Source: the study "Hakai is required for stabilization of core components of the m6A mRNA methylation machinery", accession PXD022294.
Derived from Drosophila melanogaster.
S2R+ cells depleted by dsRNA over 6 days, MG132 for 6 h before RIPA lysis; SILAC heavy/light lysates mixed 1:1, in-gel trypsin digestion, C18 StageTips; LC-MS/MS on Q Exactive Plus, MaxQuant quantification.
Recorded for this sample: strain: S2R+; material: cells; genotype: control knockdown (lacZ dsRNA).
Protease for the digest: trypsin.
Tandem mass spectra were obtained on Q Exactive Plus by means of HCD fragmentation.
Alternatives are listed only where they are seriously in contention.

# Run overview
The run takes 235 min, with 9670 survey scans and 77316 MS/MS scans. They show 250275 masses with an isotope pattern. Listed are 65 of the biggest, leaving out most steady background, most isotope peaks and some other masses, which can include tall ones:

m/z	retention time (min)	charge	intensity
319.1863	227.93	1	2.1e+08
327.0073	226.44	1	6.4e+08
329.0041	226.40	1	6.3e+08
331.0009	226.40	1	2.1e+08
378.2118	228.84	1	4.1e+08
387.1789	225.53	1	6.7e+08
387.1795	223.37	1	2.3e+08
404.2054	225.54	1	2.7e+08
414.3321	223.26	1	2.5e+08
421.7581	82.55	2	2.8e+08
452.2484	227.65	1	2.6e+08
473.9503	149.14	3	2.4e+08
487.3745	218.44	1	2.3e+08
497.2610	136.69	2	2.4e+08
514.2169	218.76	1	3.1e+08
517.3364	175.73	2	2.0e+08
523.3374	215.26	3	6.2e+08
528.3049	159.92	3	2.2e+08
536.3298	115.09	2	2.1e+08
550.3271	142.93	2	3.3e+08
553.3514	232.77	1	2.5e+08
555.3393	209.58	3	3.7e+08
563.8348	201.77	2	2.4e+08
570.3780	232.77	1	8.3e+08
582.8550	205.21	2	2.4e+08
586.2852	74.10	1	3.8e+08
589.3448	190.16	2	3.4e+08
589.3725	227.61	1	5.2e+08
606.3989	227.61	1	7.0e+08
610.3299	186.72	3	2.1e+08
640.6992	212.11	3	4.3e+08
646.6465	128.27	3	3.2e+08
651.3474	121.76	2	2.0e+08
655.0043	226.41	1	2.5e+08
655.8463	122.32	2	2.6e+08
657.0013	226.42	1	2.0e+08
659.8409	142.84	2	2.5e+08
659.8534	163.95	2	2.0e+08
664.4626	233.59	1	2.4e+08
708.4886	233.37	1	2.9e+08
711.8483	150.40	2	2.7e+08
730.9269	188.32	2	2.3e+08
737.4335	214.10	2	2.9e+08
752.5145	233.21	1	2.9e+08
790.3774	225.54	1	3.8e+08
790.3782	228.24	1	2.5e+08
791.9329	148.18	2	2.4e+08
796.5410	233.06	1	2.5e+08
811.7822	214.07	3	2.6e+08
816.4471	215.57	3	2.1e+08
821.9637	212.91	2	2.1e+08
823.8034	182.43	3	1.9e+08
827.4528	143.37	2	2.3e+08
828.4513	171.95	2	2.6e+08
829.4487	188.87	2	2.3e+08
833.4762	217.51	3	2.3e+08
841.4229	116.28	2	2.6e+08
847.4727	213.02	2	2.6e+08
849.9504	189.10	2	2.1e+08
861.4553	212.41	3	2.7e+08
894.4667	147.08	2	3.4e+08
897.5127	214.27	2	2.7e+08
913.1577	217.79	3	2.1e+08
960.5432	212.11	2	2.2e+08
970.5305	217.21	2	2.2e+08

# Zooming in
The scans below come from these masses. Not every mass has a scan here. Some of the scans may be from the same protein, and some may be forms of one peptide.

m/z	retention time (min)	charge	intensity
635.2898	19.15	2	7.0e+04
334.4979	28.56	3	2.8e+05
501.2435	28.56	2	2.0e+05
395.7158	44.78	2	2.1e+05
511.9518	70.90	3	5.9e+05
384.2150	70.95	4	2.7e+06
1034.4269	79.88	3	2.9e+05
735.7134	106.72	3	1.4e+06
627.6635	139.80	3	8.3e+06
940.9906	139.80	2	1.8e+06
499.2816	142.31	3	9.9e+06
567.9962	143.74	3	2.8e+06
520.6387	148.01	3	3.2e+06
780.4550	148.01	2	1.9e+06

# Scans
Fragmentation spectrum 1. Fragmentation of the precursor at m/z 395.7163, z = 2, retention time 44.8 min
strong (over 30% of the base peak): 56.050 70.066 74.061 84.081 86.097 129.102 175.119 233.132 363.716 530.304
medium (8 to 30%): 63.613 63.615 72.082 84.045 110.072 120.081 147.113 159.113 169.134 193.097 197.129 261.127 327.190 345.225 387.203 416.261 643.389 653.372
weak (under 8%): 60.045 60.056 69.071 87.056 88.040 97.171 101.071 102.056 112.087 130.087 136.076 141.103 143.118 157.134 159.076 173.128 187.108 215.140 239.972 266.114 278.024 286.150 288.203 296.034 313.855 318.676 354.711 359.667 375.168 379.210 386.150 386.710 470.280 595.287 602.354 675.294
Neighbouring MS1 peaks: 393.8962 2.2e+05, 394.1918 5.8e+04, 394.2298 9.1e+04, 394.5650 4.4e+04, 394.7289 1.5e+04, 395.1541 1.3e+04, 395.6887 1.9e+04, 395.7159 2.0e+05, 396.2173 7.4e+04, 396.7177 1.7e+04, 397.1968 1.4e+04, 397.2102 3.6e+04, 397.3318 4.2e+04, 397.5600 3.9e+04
Top hit: M(ox)LNAGIR
Probability: 99%
Not ruled out: n/a
Fragment annotation: 86.10 is immonium L/I; 363.72 is precursor-CH4SO²⁺; 233.13 is a2; 530.30 is y5; 175.12 is y1; 387.20 is precursor-NH3²⁺; 345.23 is y3; 416.26 is y4; 197.13 is b2-CH4SO; 261.13 is b2; 643.39 is y6; 288.20 is y2; 112.09 is immonium R-NH3; 386.71 is precursor-H2O²⁺; 375.17 is b3; 87.06 is immonium N

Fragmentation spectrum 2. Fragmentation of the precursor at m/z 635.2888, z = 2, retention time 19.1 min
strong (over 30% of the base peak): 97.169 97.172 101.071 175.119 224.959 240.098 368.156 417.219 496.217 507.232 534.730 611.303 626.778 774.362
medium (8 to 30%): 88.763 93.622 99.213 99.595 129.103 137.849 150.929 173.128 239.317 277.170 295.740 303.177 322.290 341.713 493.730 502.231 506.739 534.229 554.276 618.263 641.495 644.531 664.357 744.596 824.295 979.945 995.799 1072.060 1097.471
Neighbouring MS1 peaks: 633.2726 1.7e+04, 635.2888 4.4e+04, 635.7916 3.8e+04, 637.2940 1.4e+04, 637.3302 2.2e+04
Top hit: (pyro)-QQQQYGHNQR
Probability: 99%
Not ruled out: n/a
Fragment annotation: 626.78 is precursor-NH3²⁺; 611.30 is y5; 774.36 is y6; 417.22 is y3; 507.23 is y8-NH3²⁺; 240.10 is b2; 368.16 is b3; 175.12 is y1; 496.22 is b4; 101.07 is immonium Q; 554.28 is y4; 303.18 is y2

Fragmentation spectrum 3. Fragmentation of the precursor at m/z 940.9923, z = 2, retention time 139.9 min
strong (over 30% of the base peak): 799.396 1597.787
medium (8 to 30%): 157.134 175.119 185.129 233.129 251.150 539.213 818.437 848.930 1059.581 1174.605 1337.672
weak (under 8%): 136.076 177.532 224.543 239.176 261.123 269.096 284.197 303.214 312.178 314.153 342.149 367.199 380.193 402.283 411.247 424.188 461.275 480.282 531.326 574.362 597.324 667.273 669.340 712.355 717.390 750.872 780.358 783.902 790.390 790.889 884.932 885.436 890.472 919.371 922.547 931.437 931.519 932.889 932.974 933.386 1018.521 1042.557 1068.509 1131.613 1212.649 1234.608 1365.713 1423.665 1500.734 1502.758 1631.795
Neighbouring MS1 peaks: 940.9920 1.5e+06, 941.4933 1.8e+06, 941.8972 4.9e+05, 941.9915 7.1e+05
Top hit: ALVPYYDQLTGEEVKR
Probability: 99%
Not ruled out: n/a
Fragment annotation: 799.40 is y13²⁺; 1597.79 is y13; 185.13 is b2; 175.12 is y1; 1174.61 is y10; 818.44 is y7; 848.93 is y14²⁺; 1059.58 is y9; 1337.67 is y11; 539.21 is internal-PYYD; 233.13 is internal-PY-CO; 157.13 is a2; 261.12 is internal-PY; 931.52 is y8; 717.39 is y6; 284.20 is b3; 1500.73 is y12; 750.87 is y12²⁺; 424.19 is internal-PYY; 790.89 is y13-NH3²⁺; 669.34 is y11²⁺; 790.39 is y13-H2O²⁺; 1042.56 is y9-NH3; 136.08 is immonium Y; 402.28 is y3; 531.33 is y4; 667.27 is internal-PYYDQ; 780.36 is internal-PYYDQL; 303.21 is y2

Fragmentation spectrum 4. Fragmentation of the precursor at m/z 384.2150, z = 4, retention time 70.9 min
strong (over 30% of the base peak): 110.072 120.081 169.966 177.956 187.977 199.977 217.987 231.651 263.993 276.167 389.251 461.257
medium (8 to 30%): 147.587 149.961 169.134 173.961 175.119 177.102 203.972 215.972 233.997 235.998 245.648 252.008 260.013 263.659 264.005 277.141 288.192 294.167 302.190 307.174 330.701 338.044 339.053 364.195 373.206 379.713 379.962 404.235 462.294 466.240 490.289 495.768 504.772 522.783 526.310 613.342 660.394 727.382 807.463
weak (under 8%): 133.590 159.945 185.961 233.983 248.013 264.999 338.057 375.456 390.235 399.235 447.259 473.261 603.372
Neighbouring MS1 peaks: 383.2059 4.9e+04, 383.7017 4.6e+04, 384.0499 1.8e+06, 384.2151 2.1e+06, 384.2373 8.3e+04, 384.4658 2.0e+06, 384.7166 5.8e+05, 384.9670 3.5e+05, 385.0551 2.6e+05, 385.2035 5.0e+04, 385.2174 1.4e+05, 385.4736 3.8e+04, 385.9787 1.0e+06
Top hit: HRPVIGFNSHLTR
Probability: 99%
Not ruled out: n/a
Fragment annotation: 110.07 is immonium H; 389.25 is y3; 120.08 is immonium F; 461.26 is b8²⁺; 276.17 is y2; 466.24 is y8²⁺; 490.29 is b4; 373.21 is b3-H2O; 263.66 is y4²⁺; 175.12 is y1; 379.96 is precursor-NH3⁴⁺; 526.31 is y4; 245.65 is b4²⁺; 504.77 is b9²⁺; 660.39 is b6; 294.17 is b2; 330.70 is b6²⁺; 379.71 is precursor-H2O⁴⁺; 495.77 is b9-H2O²⁺; 277.14 is b2-NH3; 404.24 is b7²⁺; 302.19 is b5²⁺; 307.17 is y5²⁺; 613.34 is y5; 727.38 is y6; 807.46 is b7; 522.78 is y9²⁺; 364.20 is y6²⁺; 462.29 is a4; 147.59 is b2²⁺; 473.26 is b4-NH3; 603.37 is b5

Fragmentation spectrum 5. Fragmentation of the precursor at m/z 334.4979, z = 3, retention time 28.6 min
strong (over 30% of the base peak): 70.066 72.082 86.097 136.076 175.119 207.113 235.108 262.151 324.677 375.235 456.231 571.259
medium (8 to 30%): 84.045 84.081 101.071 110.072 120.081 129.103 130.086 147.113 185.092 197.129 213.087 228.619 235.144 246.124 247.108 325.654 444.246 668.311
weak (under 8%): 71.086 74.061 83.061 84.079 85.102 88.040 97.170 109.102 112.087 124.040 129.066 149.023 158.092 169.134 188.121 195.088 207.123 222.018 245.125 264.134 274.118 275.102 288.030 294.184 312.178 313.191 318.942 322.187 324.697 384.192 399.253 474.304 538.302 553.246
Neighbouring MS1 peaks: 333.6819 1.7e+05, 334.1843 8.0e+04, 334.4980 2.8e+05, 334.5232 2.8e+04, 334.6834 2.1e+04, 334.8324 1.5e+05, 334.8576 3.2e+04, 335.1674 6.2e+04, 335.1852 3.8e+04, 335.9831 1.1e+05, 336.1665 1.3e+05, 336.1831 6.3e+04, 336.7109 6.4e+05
Top hit: AYVPDSGHR
Probability: 99%
Not ruled out: n/a
Fragment annotation: 136.08 is immonium Y; 70.07 is immonium P; 207.11 is a2; 72.08 is immonium V; 571.26 is y5; 456.23 is y4; 235.11 is b2; 175.12 is y1; 668.31 is y6; 197.13 is internal-VP; 325.65 is y6-H2O²⁺; 213.09 is internal-PD; 110.07 is immonium H; 185.09 is internal-PD-CO; 228.62 is y4²⁺; 384.19 is y7²⁺; 195.09 is internal-GH; 169.13 is internal-VP-CO; 112.09 is immonium R-NH3; 312.18 is y2; 553.25 is y5-H2O; 158.09 is y1-NH3; 88.04 is immonium D

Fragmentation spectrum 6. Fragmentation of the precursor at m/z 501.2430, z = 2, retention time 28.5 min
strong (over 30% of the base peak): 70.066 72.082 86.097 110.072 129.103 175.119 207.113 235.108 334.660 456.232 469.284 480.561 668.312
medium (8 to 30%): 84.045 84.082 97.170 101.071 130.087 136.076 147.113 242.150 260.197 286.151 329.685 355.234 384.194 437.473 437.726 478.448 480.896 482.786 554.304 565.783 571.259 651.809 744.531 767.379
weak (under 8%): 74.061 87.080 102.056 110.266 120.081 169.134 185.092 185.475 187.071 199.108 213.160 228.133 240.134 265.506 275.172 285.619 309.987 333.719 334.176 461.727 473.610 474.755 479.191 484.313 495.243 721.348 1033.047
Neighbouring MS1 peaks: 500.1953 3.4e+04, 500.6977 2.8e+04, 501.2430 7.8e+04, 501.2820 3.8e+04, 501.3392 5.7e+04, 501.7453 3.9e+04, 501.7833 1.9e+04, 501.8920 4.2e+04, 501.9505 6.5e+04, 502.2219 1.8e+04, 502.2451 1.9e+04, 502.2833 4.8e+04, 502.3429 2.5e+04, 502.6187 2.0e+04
Same neutral mass as scan 5, in a different charge state and at about the same time. Recurring here: scan 5's b2, y1, y4, y5, y6 and y7²⁺.
Top hit: AYVPDSGHR
Probability: 99%
Not ruled out: n/a
Fragment annotation: 668.31 is y6; 235.11 is b2; 334.66 is y6²⁺; 207.11 is a2; 175.12 is y1; 70.07 is immonium P; 72.08 is immonium V; 110.07 is immonium H; 456.23 is y4; 136.08 is immonium Y; 384.19 is y7²⁺; 767.38 is y7; 571.26 is y5; 334.18 is b3

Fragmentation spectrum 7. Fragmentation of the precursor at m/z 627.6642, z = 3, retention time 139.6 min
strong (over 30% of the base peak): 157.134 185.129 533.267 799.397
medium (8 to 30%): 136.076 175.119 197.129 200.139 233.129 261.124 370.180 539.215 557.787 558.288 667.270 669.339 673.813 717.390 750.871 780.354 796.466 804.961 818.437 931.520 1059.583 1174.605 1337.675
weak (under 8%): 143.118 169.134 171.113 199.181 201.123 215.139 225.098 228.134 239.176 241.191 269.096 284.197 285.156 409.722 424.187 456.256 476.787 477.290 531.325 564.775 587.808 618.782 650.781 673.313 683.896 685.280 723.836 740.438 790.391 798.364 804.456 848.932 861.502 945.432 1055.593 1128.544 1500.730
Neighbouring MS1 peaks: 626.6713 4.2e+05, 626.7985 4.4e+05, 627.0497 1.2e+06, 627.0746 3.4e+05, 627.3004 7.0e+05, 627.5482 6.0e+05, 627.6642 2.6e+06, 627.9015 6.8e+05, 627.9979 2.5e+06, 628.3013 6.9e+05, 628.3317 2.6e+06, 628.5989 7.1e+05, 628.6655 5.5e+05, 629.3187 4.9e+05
Same neutral mass as scan 3, at another charge and at about the same time. The peaks in common include that scan's y9, y10, y11, y11²⁺, y12, y12²⁺, y13²⁺ and y14²⁺.
Top hit: ALVPYYDQLTGEEVKR
Probability: 99%
Not ruled out: n/a
Fragment annotation: 799.40 is y13²⁺; 185.13 is b2; 157.13 is a2; 533.27 is y13³⁺; 233.13 is internal-PY-CO; 818.44 is y7; 669.34 is y11²⁺; 175.12 is y1; 717.39 is y6; 261.12 is internal-PY; 667.27 is internal-PYYDQ; 136.08 is immonium Y; 750.87 is y12²⁺; 1337.68 is y11; 539.22 is internal-PYYD; 780.35 is internal-PYYDQL; 1174.61 is y10; 931.52 is y8; 1059.58 is y9; 197.13 is internal-VP; 215.14 is internal-LT; 169.13 is internal-VP-CO; 848.93 is y14²⁺; 284.20 is b3; 587.81 is y10²⁺; 790.39 is y13-H2O²⁺; 531.33 is y4; 424.19 is internal-PYY; 409.72 is y7²⁺; 1500.73 is y12

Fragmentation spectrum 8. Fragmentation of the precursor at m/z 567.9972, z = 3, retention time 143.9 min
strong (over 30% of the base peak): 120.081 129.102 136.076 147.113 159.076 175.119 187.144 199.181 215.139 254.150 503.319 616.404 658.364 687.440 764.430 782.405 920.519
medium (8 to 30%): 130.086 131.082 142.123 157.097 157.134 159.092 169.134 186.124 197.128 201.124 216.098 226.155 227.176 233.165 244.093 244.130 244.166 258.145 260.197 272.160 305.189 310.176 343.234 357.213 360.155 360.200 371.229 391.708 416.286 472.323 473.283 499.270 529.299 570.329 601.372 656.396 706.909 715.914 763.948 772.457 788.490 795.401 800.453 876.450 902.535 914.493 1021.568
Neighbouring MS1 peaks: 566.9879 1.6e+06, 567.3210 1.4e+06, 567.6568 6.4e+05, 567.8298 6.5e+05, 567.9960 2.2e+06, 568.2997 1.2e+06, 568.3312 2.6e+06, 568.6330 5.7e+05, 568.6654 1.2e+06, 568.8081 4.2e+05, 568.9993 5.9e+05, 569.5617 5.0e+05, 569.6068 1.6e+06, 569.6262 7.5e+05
Top hit: GTLGKTELNTAISGVLK
Probability: 99%
Not ruled out: n/a
Fragment annotation: 129.10 is y1-H2O; 616.40 is y6; 503.32 is y5; 254.15 is b3-H2O; 147.11 is y1; 687.44 is y7; 159.08 is b2; 772.46 is y15²⁺; 244.17 is a3; 131.08 is a2; 130.09 is y1-NH3; 706.91 is y14-H2O²⁺; 788.49 is y8; 260.20 is y2; 272.16 is b3; 715.91 is y14²⁺; 902.54 is y9; 258.15 is internal-ISG; 800.45 is b8; 244.13 is internal-SGV; 416.29 is y4; 914.49 is b9; 763.95 is y15-NH3²⁺; 357.21 is internal-ISGV; 499.27 is b10-H2O²⁺

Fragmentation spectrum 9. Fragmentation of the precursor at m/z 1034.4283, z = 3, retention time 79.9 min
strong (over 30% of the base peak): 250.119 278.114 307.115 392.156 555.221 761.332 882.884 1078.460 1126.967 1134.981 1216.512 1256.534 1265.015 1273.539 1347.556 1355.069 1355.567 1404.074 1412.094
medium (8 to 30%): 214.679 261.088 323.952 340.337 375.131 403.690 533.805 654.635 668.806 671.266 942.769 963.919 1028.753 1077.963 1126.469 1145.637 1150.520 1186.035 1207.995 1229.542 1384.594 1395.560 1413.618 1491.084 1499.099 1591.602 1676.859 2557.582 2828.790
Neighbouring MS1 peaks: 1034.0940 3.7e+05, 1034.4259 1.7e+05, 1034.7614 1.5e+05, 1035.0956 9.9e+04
Top hit: NYNYNYNNNYNQHQGGGYQNNYNNR at M+1
Probability: 90%
Not ruled out: n/a
Fragment annotation: 278.11 is b2; 250.12 is a2; 1134.98 is y19²⁺; 1273.54 is y21²⁺; 392.16 is b3; 1355.57 is y22²⁺ isotope; 1216.51 is y20²⁺; 1256.53 is y11; 1412.09 is y23²⁺; 1126.97 is y19-NH3²⁺ isotope; 761.33 is y13²⁺; 1078.46 is y18²⁺ isotope; 1355.07 is y22²⁺; 555.22 is b4; 1265.02 is y21-NH3²⁺; 375.13 is b3-NH3; 1208.00 is y20-NH3²⁺; 1384.59 is y12; 1077.96 is y18²⁺; 1126.47 is y19-NH3²⁺; 963.92 is y16²⁺; 261.09 is b2-NH3

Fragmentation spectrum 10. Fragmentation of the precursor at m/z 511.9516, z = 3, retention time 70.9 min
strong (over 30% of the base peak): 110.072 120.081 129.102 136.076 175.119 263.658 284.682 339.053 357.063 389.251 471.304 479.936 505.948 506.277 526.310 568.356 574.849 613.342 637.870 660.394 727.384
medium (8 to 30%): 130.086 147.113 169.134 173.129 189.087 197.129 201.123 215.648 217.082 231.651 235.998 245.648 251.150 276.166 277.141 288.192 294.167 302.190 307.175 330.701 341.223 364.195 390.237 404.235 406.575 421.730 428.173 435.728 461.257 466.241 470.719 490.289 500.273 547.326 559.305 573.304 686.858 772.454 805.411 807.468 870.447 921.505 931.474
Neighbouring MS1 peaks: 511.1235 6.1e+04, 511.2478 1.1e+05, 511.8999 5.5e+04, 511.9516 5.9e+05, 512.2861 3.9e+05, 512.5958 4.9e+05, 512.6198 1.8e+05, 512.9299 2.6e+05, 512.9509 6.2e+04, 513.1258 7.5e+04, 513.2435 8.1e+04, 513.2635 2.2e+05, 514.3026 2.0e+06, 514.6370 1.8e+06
Same neutral mass as scan 4, at another charge and at about the same time. The peaks in common include that scan's y3, y4, y4²⁺, y5, y5²⁺, y6, y6²⁺ and y8²⁺.
Top hit: HRPVIGFNSHLTR
Probability: 99%
Not ruled out: n/a
Fragment annotation: 506.28 is precursor-NH3³⁺; 120.08 is immonium F; 110.07 is immonium H; 175.12 is y1; 389.25 is y3; 613.34 is y5; 660.39 is b6; 727.38 is y6; 526.31 is y4; 505.95 is precursor-H2O³⁺; 263.66 is y4²⁺; 330.70 is b6²⁺; 461.26 is b8²⁺; 931.47 is y8; 490.29 is b4; 294.17 is b2; 276.17 is y2; 277.14 is b2-NH3; 307.18 is y5²⁺; 245.65 is b4²⁺; 302.19 is b5²⁺; 466.24 is y8²⁺; 251.15 is internal-HL; 364.20 is y6²⁺; 807.47 is b7; 921.51 is b8; 404.24 is b7²⁺; 197.13 is internal-PV; 573.30 is b10²⁺; 169.13 is internal-PV-CO

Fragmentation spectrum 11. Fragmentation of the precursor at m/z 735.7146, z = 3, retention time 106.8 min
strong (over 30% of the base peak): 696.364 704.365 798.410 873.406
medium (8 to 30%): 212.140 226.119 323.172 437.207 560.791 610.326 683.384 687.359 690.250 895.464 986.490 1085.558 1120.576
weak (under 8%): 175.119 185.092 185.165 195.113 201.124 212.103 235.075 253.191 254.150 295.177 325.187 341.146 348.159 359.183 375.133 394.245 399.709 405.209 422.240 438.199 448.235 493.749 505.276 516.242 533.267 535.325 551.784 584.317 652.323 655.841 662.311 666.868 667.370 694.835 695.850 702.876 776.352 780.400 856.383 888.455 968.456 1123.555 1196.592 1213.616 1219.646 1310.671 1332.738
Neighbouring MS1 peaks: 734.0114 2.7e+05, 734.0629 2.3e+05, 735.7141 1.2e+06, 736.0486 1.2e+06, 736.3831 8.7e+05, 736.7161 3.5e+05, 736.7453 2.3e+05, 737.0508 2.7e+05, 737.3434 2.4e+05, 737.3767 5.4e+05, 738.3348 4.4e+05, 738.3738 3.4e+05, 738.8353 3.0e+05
Top hit: RLENAVDPPQVLPNEQSGNK
Probability: 99%
Not ruled out: n/a
Fragment annotation: 798.41 is b7; 873.41 is y8; 704.37 is y13²⁺; 323.17 is internal-PPQ; 986.49 is y9; 437.21 is y8²⁺; 683.38 is b6; 560.79 is b10²⁺; 1120.58 is b10; 610.33 is b11²⁺; 895.46 is b8; 1085.56 is y10; 226.12 is internal-PQ; 1219.65 is b11; 422.24 is internal-PPQV; 584.32 is b5; 448.24 is b8²⁺; 493.75 is y9²⁺; 1310.67 is y12; 776.35 is y7; 438.20 is internal-DPPQ; 1332.74 is b12; 655.84 is y12²⁺; 405.21 is y4; 535.33 is internal-PPQVL; 667.37 is b12²⁺ isotope; 1196.59 is y11-NH3; 856.38 is y8-NH3; 662.31 is y6; 666.87 is b12²⁺; 1213.62 is y11; 325.19 is internal-PQV; 533.27 is y5; 695.85 is y13-NH3²⁺; 551.78 is b10-H2O²⁺; 212.10 is internal-PN; 399.71 is b7²⁺; 341.15 is internal-PNE; 516.24 is y5-NH3; 195.11 is internal-PP; 780.40 is b7-H2O

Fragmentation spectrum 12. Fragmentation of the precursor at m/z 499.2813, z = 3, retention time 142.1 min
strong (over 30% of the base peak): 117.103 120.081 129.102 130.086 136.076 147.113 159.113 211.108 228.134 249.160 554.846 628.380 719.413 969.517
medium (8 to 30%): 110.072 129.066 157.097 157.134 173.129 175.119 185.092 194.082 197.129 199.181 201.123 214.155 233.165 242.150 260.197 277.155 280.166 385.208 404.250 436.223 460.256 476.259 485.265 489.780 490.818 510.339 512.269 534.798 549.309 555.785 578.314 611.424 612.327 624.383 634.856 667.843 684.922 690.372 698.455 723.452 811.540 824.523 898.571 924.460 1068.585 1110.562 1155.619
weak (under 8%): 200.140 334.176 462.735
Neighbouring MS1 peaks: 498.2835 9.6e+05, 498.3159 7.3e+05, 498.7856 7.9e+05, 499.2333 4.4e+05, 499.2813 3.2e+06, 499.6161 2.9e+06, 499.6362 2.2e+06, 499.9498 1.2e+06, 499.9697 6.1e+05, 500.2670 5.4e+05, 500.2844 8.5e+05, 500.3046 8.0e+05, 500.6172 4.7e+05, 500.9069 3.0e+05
Top hit: NLIGSILM(ox)GHTPVK
Probability: 75%
Not ruled out: n/a
Fragment annotation: 228.13 is b2; 147.11 is y1; 129.10 is y1-H2O; 211.11 is b2-NH3; 130.09 is y1-NH3; 634.86 is y12²⁺; 578.31 is y11²⁺; 110.07 is immonium H; 1155.62 is y11; 200.14 is a2

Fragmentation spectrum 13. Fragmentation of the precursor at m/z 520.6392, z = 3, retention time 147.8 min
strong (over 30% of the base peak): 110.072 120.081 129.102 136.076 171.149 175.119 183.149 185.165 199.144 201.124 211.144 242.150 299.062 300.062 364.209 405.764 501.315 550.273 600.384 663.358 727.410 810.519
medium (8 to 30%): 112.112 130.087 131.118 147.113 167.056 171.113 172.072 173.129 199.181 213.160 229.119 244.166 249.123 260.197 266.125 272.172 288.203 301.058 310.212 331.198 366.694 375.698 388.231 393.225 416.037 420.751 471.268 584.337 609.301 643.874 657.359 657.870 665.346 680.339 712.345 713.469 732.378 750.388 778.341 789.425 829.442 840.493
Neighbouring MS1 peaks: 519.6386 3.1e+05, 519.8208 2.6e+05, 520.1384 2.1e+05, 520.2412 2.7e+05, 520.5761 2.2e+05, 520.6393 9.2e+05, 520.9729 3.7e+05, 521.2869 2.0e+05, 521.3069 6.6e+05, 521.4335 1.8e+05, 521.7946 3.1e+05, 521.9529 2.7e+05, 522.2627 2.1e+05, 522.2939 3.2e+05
Top hit: HQLGNLSPLVLVNR
Probability: 99%
Not ruled out: n/a
Fragment annotation: 810.52 is y7; 600.38 is y5; 550.27 is b5; 501.32 is y4; 175.12 is y1; 663.36 is b6; 405.76 is y7²⁺; 110.07 is immonium H; 713.47 is y6; 732.38 is b7-H2O; 388.23 is y3; 750.39 is b7; 366.69 is b7-H2O²⁺; 375.70 is b7²⁺; 266.13 is b2; 310.21 is internal-PLV

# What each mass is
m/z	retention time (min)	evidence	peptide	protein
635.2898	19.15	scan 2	(pyro)-QQQQYGHNQR	Rat1
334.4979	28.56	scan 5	AYVPDSGHR	Rat1
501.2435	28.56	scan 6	AYVPDSGHR	Rat1
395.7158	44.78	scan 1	M(ox)LNAGIR	Rat1
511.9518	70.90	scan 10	HRPVIGFNSHLTR	Rat1
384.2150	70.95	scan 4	HRPVIGFNSHLTR	Rat1
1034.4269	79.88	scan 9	NYNYNYNNNYNQHQGGGYQNNYNNR at M+1	Rat1
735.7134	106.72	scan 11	RLENAVDPPQVLPNEQSGNK	Rat1
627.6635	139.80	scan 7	ALVPYYDQLTGEEVKR	Rat1
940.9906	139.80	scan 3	ALVPYYDQLTGEEVKR	Rat1
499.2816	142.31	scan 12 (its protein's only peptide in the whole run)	NLIGSILM(ox)GHTPVK (uncertain)	par-6, if the peptide is right (rests on one peptide)
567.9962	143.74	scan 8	GTLGKTELNTAISGVLK	Rat1
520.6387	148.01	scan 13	HQLGNLSPLVLVNR	Nmd3
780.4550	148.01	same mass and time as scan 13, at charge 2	HQLGNLSPLVLVNR	Nmd3

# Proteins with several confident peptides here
- Scans 1, 2, 3, 4, 5, 6, 7, 8, 9, 10 and 11: 8 peptides of 5'-3' exoribonuclease 2 homolog (Rat1, Q9VM71). These scans cover residues 640-655, 697-713, 747-795 and 834-868 of its 908 residues.